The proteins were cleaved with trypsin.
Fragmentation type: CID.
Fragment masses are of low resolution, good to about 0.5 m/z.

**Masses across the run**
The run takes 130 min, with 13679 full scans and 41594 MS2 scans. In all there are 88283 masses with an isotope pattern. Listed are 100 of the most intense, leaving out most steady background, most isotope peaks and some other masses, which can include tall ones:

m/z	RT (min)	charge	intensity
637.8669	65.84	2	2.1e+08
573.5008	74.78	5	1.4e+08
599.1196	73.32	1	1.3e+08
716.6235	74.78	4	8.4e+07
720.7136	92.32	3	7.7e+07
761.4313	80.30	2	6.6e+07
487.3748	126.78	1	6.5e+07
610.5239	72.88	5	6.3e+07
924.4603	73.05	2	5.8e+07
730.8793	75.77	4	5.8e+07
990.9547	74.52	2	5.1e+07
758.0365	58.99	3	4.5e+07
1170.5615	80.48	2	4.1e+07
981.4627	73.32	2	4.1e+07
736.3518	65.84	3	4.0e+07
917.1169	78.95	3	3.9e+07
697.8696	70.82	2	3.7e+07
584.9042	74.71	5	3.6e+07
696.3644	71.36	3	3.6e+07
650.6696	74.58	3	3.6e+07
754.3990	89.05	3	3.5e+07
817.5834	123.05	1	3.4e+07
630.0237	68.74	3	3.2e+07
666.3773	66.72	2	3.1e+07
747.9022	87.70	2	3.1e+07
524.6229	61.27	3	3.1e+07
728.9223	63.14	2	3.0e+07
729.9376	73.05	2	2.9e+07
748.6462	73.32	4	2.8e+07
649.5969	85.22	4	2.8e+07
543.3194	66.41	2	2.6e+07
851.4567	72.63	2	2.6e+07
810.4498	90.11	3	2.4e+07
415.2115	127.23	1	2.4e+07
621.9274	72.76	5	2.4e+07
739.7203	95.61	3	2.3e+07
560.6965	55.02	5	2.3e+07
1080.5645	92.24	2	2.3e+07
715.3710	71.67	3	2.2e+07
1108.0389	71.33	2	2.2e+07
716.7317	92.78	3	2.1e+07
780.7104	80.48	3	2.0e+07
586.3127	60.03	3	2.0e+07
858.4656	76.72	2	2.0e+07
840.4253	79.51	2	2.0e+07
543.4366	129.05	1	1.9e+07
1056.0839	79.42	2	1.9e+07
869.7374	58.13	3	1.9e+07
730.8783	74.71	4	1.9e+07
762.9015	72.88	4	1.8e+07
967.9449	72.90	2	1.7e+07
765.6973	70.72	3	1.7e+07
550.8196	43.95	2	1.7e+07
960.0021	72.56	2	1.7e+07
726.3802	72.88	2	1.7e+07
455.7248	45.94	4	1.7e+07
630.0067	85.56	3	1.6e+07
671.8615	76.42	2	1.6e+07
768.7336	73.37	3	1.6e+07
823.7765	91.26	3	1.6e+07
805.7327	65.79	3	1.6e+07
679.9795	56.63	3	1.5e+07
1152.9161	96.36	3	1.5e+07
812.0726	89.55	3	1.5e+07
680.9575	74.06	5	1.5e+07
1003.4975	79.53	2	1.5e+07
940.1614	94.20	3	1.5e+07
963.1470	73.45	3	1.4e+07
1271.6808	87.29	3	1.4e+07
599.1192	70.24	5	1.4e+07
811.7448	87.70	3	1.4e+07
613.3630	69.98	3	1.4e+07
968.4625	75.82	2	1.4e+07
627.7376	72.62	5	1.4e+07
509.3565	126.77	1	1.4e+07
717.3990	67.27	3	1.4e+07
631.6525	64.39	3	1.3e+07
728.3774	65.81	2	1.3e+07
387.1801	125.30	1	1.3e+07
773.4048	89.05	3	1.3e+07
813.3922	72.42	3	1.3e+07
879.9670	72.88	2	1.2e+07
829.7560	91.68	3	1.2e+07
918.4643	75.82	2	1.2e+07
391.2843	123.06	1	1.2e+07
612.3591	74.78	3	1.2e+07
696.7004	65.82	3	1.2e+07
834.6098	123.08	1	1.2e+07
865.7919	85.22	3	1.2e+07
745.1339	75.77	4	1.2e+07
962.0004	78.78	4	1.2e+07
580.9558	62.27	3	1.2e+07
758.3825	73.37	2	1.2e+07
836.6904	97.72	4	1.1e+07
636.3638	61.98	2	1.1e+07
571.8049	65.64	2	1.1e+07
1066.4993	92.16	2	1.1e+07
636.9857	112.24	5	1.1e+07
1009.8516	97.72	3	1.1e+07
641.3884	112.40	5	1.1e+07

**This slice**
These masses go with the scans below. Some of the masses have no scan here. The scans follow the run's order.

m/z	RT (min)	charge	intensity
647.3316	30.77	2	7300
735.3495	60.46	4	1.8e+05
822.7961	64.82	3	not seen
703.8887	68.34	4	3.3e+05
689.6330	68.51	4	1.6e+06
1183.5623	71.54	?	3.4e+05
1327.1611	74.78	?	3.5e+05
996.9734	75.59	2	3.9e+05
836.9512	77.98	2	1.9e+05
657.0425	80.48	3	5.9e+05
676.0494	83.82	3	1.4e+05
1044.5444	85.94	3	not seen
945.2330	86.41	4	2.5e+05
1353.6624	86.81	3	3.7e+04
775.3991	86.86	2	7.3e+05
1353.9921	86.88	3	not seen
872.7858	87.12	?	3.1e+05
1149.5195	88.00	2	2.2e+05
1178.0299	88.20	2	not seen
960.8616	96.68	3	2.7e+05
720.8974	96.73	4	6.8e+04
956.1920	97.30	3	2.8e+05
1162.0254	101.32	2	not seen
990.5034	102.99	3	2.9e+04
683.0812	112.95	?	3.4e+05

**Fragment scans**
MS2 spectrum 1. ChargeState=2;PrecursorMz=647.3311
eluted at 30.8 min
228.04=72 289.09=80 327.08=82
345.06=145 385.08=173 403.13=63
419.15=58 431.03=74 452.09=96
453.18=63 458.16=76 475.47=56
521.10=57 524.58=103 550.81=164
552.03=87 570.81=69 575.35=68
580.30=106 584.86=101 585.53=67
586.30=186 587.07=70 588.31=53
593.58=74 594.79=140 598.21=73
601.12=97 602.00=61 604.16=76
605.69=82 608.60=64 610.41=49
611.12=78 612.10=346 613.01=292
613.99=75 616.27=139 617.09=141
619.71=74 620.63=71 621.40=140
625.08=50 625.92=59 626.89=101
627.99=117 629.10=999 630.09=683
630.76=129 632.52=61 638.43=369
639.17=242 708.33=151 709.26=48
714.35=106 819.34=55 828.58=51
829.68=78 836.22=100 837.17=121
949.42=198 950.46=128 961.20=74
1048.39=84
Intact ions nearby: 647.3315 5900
Interpreted peaks: y2 = 289.09, y3 = 452.09, y4 = 580.30, y5 = 708.33, y7 = 949.42, y8 = 1048.39, y9++ = 575.35, b3 = 345.06, b4 = 458.16, b5 = 586.30, b6 = 714.35, y6-NH3 = 819.34, b2-H2O = 228.04, b3-H2O = 327.08, precursor-H2O++ = 638.43, y5 isotope = 709.26, y7 isotope = 950.46
Possible identities:
#1 [+57.0215]-STVLQQQYNR, 0.70

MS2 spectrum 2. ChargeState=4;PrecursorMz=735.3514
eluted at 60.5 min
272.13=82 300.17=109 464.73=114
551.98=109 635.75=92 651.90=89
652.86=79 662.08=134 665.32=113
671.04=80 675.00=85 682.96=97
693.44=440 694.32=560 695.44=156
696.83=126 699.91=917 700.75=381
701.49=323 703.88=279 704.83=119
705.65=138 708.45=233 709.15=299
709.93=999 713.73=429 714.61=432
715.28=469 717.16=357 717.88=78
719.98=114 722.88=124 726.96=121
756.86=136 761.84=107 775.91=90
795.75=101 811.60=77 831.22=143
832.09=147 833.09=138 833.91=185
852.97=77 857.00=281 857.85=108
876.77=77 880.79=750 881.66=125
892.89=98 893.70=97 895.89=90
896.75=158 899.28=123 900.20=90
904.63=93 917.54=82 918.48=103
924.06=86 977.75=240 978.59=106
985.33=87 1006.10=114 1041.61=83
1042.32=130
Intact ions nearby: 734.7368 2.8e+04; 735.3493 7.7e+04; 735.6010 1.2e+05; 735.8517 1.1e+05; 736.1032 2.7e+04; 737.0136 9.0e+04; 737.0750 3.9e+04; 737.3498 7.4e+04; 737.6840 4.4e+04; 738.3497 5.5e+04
Interpreted peaks: no ion series assigned
Possible identities: unknown

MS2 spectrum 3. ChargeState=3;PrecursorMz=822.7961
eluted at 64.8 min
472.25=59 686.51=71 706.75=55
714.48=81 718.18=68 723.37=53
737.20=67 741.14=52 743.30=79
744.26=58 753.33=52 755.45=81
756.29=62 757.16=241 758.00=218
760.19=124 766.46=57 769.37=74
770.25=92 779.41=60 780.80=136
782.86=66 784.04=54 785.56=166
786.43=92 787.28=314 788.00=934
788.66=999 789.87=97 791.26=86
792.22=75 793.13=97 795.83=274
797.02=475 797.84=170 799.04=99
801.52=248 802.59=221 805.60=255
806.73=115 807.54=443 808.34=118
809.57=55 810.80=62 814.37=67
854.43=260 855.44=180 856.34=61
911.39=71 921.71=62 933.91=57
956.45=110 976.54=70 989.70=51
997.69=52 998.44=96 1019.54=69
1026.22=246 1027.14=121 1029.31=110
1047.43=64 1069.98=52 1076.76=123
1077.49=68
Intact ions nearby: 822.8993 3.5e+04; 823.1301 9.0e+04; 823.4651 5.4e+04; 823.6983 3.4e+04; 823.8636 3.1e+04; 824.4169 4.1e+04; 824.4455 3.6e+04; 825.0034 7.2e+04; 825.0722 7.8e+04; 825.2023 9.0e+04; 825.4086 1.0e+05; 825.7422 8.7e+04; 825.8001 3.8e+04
Interpreted peaks: y4 = 472.25, y8 = 854.43, y15++ = 795.83, y19++ = 1026.22, y20++ = 1076.76, b19++ = 998.44
Possible identities:
#1 [+57.0215]-SGLTPLHLVSQEGHVPVADVLIK, 0.30

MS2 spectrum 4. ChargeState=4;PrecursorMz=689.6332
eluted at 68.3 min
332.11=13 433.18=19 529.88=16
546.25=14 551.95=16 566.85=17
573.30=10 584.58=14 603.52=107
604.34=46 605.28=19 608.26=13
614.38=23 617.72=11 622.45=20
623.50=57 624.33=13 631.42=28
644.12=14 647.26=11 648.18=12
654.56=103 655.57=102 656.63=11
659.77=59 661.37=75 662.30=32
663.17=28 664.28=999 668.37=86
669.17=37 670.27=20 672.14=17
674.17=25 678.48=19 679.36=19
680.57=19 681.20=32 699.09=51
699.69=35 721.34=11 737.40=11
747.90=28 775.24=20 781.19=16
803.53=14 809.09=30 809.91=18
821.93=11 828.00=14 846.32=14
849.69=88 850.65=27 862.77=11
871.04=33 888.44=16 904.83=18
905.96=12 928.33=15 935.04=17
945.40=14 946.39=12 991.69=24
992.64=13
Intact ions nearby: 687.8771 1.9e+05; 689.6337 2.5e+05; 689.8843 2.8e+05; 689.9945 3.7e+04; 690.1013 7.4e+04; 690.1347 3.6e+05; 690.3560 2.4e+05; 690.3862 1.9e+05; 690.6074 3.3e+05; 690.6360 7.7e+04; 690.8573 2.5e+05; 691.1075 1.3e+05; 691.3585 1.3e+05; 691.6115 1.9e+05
Interpreted peaks: y14++ = 747.90, b11++ = 631.42, b15++ = 849.69, b18++ = 991.69, b5-H2O = 603.52
Possible identities:
#1 ELHIQGNRLTVLPPELGNLDLTGQK, 0.99

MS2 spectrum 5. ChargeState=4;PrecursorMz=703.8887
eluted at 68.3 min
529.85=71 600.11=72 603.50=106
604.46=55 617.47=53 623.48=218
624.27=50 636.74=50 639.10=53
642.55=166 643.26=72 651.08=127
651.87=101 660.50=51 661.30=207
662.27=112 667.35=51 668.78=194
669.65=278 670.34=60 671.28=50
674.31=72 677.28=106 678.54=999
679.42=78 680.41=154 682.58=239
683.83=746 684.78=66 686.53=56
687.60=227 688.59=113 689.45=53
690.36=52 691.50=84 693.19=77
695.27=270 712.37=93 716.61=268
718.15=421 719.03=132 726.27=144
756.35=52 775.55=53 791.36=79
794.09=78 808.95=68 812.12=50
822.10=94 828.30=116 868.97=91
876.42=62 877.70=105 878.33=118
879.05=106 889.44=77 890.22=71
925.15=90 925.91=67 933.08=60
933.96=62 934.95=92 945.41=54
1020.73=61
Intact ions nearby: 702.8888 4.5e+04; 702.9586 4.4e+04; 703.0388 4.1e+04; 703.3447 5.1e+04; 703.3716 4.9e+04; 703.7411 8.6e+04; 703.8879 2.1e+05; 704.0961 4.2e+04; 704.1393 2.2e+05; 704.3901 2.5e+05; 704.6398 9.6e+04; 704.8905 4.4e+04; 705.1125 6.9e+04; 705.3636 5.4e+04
Interpreted peaks: y6 = 661.30, y9 = 945.41, y13++ = 691.50, b5 = 678.54, b12++ = 716.61, b15++ = 878.33, b19+++ = 718.15, y6 isotope = 662.27, b5 isotope = 679.42
Possible identities:
#1 [+57.0215]-ELHIQGNRLTVLPPELGNLDLTGQK, 0.55
#2 ELH[+57.0215]IQGNRLTVLPPELGNLDLTGQK, 0.10
These differ only in where the modification sits.

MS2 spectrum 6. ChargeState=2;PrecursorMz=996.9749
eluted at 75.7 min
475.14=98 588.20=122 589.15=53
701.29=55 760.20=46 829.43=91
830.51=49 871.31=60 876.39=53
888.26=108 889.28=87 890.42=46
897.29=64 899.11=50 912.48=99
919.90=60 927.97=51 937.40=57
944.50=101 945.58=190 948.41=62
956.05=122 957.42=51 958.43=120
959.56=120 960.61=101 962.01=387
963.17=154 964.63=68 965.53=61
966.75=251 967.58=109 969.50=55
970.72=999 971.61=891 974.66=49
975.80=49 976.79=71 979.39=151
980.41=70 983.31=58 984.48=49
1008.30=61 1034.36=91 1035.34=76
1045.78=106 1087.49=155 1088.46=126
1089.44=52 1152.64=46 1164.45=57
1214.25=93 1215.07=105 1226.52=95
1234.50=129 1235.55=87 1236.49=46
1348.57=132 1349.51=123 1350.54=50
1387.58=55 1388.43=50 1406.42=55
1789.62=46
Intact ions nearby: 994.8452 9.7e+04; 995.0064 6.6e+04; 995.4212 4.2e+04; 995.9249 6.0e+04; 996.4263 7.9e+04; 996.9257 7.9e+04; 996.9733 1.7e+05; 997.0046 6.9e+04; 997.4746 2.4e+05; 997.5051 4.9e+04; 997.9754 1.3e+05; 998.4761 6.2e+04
Interpreted peaks: y4 = 475.14, y5 = 588.20, y6 = 701.29, y7 = 829.43, y8 = 958.43, y9 = 1087.49, y10 = 1234.50, y11 = 1348.57, b9 = 1035.34, b10 = 1164.45, b8-H2O = 888.26, b12-H2O = 1387.58, y5 isotope = 589.15, y7 isotope = 830.51, y9 isotope = 1088.46, y10 isotope = 1235.55, y11 isotope = 1349.51
Possible identities:
#1 EADESLNFEEQILE[+57.0215]AAK, 0.30
#2 EADESLNFEEQILEAAK[+57.0215], 0.05
These differ only in where the modification sits.

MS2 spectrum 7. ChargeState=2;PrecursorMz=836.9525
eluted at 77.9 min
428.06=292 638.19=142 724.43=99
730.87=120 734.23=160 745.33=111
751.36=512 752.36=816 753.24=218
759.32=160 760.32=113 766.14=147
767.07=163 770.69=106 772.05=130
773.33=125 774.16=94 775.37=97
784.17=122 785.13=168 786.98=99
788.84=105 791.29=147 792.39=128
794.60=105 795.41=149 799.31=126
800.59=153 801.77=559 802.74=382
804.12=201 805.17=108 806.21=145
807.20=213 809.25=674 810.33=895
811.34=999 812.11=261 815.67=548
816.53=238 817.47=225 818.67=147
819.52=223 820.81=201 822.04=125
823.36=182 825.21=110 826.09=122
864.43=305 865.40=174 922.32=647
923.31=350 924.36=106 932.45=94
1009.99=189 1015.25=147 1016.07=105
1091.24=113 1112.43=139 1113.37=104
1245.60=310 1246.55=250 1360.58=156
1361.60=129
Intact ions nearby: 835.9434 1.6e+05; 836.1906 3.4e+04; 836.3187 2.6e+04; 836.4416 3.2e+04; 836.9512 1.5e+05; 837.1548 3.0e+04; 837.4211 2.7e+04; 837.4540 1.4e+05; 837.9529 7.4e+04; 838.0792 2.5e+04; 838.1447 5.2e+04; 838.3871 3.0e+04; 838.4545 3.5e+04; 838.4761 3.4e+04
Interpreted peaks: y6 = 809.25, y7 = 922.32, y10 = 1245.60, y11 = 1360.58, b4 = 428.06, b6 = 638.19, b7 = 751.36, b8 = 864.43, y6-H2O = 791.29, b8 isotope = 865.40, y7 isotope = 923.31, y10 isotope = 1246.55, y11 isotope = 1361.60
Possible identities:
#1 [+57.0215]-VGVDPLIIPTDYWK, 0.60

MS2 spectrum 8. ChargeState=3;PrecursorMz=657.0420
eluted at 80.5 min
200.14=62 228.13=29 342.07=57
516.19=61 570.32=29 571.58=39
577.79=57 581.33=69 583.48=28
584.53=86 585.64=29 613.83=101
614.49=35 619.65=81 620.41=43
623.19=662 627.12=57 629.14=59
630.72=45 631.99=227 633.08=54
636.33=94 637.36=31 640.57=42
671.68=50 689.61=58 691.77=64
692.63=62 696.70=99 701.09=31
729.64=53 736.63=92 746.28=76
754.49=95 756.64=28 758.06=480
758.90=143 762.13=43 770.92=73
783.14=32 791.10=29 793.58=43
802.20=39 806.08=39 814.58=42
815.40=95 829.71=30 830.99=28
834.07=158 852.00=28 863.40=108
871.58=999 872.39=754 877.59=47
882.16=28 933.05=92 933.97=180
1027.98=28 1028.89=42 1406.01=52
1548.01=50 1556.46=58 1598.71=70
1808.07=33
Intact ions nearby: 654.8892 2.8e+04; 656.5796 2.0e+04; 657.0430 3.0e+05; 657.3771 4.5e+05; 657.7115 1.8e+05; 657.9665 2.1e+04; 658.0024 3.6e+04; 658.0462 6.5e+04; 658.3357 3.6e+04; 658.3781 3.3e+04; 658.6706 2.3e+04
Interpreted peaks: y13++ = 729.64, y14++ = 758.06, y15++ = 814.58, y16++ = 871.58, b2 = 228.13, b3 = 342.07, b6 = 627.12, b11++ = 584.53, a2 = 200.14
Possible identities:
#1 NINIGDISIKVPNLPSFK, 0.99

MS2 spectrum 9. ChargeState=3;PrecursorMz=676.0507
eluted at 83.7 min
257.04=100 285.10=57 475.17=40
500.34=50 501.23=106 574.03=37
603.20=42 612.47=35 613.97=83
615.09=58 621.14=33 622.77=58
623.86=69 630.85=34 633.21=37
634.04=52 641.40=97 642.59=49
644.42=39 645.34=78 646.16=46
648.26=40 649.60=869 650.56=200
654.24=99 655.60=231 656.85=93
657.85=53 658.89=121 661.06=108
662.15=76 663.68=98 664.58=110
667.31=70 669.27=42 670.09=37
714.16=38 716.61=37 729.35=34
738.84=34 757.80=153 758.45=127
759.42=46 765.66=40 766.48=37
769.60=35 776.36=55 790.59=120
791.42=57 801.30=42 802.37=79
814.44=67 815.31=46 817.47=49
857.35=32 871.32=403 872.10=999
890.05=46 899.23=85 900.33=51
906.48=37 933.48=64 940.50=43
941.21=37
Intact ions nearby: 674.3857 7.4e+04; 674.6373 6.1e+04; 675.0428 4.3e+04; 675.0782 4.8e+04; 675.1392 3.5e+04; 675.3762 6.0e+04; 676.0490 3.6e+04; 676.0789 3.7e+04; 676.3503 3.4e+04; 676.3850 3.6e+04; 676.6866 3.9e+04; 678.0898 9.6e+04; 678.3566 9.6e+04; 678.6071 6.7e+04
Interpreted peaks: y7 = 802.37, y14++ = 757.80, y16++ = 871.32, b2 = 285.10, b6-NH3 = 667.31, a2 or b4++ = 257.04
Possible identities:
#1 [+57.0215]-NINIGDISIKVPNLPSFK, 0.35

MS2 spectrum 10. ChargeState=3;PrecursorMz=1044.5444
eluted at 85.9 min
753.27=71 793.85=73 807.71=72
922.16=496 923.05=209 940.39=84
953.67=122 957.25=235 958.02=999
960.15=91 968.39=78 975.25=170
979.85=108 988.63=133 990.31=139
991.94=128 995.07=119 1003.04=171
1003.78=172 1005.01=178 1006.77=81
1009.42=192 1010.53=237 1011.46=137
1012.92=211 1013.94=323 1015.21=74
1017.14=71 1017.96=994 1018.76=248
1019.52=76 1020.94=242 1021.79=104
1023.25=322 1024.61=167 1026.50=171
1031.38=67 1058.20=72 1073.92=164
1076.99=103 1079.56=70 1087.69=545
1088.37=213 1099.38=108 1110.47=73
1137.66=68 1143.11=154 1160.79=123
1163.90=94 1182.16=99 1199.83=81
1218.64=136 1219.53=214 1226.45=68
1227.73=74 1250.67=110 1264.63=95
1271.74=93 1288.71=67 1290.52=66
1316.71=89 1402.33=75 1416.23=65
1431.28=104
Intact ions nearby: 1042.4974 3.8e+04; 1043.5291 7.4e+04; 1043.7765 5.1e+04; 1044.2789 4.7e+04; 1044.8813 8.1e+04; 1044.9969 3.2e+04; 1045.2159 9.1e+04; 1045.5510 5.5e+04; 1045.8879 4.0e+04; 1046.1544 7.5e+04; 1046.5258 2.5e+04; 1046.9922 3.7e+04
Interpreted peaks: no ion series assigned
Possible identities: none found

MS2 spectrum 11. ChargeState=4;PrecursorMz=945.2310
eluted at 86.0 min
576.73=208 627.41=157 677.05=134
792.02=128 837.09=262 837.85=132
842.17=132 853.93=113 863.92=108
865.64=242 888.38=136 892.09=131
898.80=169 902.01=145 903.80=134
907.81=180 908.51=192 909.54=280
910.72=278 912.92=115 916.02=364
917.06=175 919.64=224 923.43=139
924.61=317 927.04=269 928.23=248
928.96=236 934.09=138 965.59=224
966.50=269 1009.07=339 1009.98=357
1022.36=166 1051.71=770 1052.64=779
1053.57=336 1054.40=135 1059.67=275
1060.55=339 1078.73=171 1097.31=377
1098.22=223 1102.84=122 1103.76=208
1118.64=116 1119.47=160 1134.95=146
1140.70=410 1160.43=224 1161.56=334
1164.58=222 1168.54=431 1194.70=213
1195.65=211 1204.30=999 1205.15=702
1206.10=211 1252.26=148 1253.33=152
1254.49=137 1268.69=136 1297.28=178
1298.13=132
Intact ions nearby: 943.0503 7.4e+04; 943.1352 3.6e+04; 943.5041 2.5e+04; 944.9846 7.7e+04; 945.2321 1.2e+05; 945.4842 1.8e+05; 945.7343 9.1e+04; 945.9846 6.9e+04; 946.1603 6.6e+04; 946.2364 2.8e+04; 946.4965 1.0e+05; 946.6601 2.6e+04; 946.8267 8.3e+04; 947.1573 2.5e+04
Interpreted peaks: y16++ = 1009.07, y17++ = 1052.64, y20++ = 1204.30, y22++ = 1297.28, y28+++ = 1097.31, b18++ = 924.61, y8-H2O or y27+++ = 1059.67
Possible identities:
#1 SSIAELNNNIQSVSDTSSVTFQYLTLLKDM[+15.9949]WKK at M+1, 0.40
#2 SSIAELNN[+0.9840]NIQSVSDTSSVTFQYLTLLKDM[+15.9949]WKK, 0.15
#3 SSIAELN[+0.9840]NNIQSVSDTSSVTFQYLTLLKDM[+15.9949]WKK, 0.15
#4 SSIAELNNN[+0.9840]IQSVSDTSSVTFQYLTLLKDM[+15.9949]WKK, 0.15
The extra dalton could be deamidation or an isotope peak.

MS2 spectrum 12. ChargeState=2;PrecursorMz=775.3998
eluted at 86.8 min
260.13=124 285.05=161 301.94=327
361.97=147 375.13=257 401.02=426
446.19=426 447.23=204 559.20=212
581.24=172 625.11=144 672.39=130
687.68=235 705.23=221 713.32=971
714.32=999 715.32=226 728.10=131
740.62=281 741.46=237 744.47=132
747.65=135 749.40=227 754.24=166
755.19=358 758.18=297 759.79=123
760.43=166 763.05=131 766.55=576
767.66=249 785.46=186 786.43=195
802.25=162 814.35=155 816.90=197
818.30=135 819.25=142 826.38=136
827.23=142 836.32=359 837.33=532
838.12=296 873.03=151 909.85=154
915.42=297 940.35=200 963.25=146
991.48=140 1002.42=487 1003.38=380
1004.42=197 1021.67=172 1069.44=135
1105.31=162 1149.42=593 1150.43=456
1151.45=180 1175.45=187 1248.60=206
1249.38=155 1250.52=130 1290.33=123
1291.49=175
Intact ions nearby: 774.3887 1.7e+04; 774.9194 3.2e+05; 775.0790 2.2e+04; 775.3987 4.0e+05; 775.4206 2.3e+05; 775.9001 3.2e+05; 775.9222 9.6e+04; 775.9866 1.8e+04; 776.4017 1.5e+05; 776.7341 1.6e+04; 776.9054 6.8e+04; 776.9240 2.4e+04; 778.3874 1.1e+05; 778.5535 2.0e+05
Interpreted peaks: y2 = 260.13, y3 = 375.13, y4 = 446.19, y5 = 559.20, y6 = 672.39, y7 = 786.43, y8 = 915.42, y9 = 1002.42, y10 = 1149.42, y11 = 1248.60, b2 = 301.94, b3 = 401.02, b10 = 1175.45, precursor-H2O++ = 766.55, y9 isotope = 1003.38, y10 isotope = 1150.43
Possible identities:
#1 WDVFSENLLADLK, 0.99

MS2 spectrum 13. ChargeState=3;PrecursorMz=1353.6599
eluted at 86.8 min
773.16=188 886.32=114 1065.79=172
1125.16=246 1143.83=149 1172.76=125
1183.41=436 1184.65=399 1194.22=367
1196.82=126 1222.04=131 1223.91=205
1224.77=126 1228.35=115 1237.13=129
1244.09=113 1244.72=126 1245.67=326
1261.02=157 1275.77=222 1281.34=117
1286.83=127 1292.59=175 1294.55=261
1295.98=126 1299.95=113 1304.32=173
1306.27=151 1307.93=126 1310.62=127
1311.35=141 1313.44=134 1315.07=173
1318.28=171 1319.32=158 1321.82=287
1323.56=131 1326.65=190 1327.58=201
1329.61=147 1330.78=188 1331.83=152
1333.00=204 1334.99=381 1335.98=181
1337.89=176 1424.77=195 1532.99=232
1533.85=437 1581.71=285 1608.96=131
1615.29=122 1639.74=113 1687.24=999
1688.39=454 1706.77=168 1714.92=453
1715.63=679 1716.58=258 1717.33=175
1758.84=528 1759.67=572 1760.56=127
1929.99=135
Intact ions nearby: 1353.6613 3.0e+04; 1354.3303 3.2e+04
Interpreted peaks: y14++ = 773.16, y22++ = 1223.91, y28++ = 1532.99, y32++ = 1714.92, y32+++ = 1143.83, y33++ = 1758.84, y33+++ = 1172.76, y15-H2O = 1639.74
Possible identities:
#1 DAENLSGPPIGSFTLIDSEESQLLTC[+57.0215]TDVQGLAVSHTR at M+1, 0.40
#2 DAENLSGPPIGSFTLIDSEESQLLTC[+57.0215]TDVQ[+0.9840]GLAVSHTR, 0.10
#3 DAENLSGPPIGSFTLIDSEESQ[+0.9840]LLTC[+57.0215]TDVQGLAVSHTR, 0.05

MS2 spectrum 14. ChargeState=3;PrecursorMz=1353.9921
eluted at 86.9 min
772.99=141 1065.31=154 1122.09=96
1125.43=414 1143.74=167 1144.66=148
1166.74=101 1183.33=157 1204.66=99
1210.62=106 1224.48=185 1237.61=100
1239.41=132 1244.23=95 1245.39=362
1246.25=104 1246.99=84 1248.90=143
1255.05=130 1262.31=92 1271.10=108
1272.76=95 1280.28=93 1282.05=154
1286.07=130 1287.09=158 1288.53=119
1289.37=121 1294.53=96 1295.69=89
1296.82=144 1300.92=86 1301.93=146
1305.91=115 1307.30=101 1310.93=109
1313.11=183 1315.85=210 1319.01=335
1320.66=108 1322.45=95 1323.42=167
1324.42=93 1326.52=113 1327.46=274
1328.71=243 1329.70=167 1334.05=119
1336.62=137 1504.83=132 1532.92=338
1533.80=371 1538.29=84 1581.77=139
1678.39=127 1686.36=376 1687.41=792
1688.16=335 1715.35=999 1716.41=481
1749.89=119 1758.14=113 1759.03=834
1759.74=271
Interpreted peaks: y14++ = 772.99, y21++ = 1166.74, y22++ = 1224.48, y27++ = 1504.83, y28++ = 1532.92, y32++ = 1715.35, y33++ = 1759.03, b32-H2O++ or y31++ = 1686.36
Possible identities:
#1 DAENLSGPPIGSFTLIDSEESQ[+0.9840]LLTC[+57.0215]TDVQGLAVSHTR at M+1, 0.25
#2 DAENLSGPPIGSFTLIDSEESQLLTC[+57.0215]TDVQGLAVSHTR at M+2, 0.20
#3 DAENLSGPPIGSFTLIDSEESQLLTC[+57.0215]TDVQ[+0.9840]GLAVSHTR at M+1, 0.20
#4 DAEN[+0.9840]LSGPPIGSFTLIDSEESQLLTC[+57.0215]TDVQGLAVSHTR at M+1, 0.20
The extra dalton could be deamidation or an isotope peak.

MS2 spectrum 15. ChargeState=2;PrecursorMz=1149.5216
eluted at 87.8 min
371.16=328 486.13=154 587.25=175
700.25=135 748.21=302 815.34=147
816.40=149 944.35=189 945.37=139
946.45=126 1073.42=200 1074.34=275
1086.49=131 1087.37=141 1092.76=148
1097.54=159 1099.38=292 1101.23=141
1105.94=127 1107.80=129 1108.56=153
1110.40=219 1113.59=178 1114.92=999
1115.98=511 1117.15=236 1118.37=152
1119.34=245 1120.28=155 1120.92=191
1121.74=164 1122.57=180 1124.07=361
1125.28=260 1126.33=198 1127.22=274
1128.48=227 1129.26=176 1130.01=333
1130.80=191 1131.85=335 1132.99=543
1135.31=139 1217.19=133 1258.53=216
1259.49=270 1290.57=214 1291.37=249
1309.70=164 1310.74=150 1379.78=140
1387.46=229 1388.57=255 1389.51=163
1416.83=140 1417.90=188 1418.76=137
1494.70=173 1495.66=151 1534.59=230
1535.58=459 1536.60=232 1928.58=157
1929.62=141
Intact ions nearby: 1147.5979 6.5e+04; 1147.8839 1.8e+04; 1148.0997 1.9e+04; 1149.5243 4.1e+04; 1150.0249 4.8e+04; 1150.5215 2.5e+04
Interpreted peaks: y3 = 371.16, y4 = 486.13, y5 = 587.25, y6 = 700.25, y7 = 815.34, y8 = 944.35, y9 = 1073.42, y11 = 1258.53, y12 = 1387.46, y13 = 1534.59, y8 isotope = 945.37
Possible identities:
#1 ASAFNSWFENAEEDLTDPVR, 0.90

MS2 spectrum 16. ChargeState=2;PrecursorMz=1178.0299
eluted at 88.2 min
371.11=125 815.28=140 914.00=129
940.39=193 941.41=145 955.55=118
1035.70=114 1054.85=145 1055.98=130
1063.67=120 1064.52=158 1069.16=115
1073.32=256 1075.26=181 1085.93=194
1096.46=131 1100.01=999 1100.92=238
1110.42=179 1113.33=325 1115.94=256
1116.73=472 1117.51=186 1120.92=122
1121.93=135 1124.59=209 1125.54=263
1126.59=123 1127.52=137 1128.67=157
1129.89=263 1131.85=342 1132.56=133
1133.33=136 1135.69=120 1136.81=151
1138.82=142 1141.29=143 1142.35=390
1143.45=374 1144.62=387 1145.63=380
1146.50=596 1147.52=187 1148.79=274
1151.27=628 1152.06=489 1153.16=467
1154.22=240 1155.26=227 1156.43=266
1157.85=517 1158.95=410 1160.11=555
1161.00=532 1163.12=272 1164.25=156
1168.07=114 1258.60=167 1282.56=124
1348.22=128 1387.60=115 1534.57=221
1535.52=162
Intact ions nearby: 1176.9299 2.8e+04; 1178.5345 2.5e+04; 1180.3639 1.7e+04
Interpreted peaks: no ion series assigned
Possible identities: no peptide assigned

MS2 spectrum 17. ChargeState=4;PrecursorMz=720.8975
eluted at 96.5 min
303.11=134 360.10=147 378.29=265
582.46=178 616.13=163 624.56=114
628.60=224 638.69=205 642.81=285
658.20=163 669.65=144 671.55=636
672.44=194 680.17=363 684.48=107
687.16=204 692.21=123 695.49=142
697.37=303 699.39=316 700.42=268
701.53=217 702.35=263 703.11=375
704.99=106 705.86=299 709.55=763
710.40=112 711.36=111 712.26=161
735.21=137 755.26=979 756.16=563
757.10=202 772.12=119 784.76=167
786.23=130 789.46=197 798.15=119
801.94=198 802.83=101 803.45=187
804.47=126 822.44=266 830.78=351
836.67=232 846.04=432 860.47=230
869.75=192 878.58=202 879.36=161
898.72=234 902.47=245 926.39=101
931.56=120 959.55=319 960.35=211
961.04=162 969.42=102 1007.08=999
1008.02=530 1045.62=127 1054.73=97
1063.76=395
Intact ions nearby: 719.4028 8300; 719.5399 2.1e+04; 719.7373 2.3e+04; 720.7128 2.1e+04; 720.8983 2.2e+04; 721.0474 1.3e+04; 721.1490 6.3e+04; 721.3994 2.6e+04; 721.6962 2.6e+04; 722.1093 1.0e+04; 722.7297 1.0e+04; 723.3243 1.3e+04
Interpreted peaks: y2 = 303.11, y5 = 658.20, y6 = 755.26, y13++ = 798.15, b17++ = 878.58, b19++ = 1007.08, b20++ = 1063.76, y6 isotope = 756.16
Possible identities:
#1 STSVVEQGGIQTVDQLIKELPELLQR, 0.90

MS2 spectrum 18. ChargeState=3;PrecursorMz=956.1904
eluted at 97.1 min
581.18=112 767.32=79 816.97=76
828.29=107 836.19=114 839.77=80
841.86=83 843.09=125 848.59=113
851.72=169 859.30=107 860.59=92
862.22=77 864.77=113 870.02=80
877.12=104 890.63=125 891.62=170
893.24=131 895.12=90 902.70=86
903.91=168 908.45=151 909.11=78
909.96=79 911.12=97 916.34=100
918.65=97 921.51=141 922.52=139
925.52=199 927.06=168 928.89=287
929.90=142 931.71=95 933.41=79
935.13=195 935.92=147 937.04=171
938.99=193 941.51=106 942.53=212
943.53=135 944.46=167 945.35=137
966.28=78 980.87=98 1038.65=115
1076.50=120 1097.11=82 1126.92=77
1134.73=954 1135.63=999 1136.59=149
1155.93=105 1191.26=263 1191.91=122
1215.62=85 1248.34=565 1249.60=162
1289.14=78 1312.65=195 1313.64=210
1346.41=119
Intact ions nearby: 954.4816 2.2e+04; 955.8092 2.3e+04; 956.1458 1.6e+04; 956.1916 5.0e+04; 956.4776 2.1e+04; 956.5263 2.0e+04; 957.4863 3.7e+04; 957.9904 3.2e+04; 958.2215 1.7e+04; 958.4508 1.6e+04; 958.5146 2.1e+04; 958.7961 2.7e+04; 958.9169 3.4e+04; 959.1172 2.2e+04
Interpreted peaks: y8 = 828.29, y9 = 942.53, y21++ = 1134.73, y22++ = 1191.26, y23++ = 1248.34, y24++ = 1312.65, b17++ = 927.06, b26++ = 1346.41, b10-H2O = 1038.65, b9-H2O or y9-NH3 = 925.52
Possible identities:
#1 AAVENLPTFLVELSRVLANPGNSQVAR at M+1, 0.90

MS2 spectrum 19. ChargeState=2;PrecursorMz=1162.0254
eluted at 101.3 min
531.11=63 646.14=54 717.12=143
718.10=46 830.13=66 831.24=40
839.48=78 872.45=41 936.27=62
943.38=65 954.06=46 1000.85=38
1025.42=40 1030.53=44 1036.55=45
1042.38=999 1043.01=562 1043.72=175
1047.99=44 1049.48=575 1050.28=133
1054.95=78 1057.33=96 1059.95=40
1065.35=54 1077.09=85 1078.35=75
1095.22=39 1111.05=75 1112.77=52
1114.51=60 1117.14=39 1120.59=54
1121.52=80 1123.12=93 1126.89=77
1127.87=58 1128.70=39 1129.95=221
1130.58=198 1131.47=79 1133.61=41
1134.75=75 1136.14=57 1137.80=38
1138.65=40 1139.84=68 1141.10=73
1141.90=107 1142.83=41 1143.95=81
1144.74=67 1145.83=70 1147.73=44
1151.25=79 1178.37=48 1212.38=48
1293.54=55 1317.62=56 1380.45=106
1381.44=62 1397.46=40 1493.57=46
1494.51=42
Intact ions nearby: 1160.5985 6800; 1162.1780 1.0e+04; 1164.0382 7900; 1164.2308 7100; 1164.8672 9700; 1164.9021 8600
Interpreted peaks: y8 = 936.27, y9 = 1065.35, y10 = 1178.37, y11 = 1293.54, y12 = 1380.45, y13 = 1493.57, b4 = 531.11, b5 = 646.14, b6 = 717.12, b7 = 830.13, b8 = 943.38, b9 = 1030.53, b6 isotope = 718.10, b7 isotope = 831.24, y12 isotope = 1381.44, y13 isotope = 1494.51
Possible identities:
#1 [+42.0106]-MEDLDALLSDLETTTSHM[+15.9949]SR, 0.90

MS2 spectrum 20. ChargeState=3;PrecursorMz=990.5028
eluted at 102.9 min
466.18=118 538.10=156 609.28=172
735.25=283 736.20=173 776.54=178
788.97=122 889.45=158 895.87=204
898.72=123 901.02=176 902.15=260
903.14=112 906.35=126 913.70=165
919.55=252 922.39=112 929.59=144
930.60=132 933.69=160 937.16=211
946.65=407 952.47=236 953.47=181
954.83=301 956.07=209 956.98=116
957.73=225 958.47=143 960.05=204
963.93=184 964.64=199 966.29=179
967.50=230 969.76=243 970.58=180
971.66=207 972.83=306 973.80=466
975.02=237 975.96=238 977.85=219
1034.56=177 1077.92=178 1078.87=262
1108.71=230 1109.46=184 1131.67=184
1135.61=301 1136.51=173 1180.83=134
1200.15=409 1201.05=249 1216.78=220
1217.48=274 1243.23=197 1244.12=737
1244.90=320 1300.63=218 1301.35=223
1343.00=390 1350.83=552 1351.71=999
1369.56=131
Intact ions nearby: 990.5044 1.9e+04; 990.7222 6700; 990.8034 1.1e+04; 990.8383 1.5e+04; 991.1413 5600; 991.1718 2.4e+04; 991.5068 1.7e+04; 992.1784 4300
Interpreted peaks: y5 = 609.28, y18++ = 1034.56, y19++ = 1077.92, y20++ = 1135.61, y21++ = 1200.15, y23++ = 1300.63, y24++ = 1350.83, y24+++ = 901.02, b20++ = 1131.67, b22++ = 1216.78
Possible identities:
#1 [+57.0215]-VLTLSEDSPYETLHSFISNAVAPFFK, 0.35

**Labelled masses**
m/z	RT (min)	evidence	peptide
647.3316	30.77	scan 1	[+57.0215]-STVLQQQYNR (uncertain)
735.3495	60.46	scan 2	unknown
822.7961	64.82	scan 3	[+57.0215]-SGLTPLHLVSQEGHVPVADVLIK (only a guess)
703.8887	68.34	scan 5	[+57.0215]-ELHIQGNRLTVLPPELGNLDLTGQK (uncertain)
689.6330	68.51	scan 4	ELHIQGNRLTVLPPELGNLDLTGQK
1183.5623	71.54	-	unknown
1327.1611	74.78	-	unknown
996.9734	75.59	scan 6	EADESLNFEEQILE[+57.0215]AAK (only a guess)
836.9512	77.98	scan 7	[+57.0215]-VGVDPLIIPTDYWK (uncertain)
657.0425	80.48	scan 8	NINIGDISIKVPNLPSFK
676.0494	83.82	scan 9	[+57.0215]-NINIGDISIKVPNLPSFK (only a guess)
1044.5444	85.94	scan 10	unknown
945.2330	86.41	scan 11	SSIAELNNNIQSVSDTSSVTFQYLTLLKDM[+15.9949]WKK at M+1 (uncertain)
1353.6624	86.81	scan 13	DAENLSGPPIGSFTLIDSEESQLLTC[+57.0215]TDVQGLAVSHTR at M+1 (only a guess)
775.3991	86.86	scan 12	WDVFSENLLADLK
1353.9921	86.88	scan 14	DAENLSGPPIGSFTLIDSEESQ[+0.9840]LLTC[+57.0215]TDVQGLAVSHTR at M+1 (uncertain)
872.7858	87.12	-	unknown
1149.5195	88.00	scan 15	ASAFNSWFENAEEDLTDPVR
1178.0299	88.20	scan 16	unknown
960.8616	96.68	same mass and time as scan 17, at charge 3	STSVVEQGGIQTVDQLIKELPELLQR
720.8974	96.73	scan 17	STSVVEQGGIQTVDQLIKELPELLQR
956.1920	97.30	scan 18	AAVENLPTFLVELSRVLANPGNSQVAR at M+1
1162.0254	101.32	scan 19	[+42.0106]-MEDLDALLSDLETTTSHM[+15.9949]SR
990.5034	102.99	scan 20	[+57.0215]-VLTLSEDSPYETLHSFISNAVAPFFK (only a guess)
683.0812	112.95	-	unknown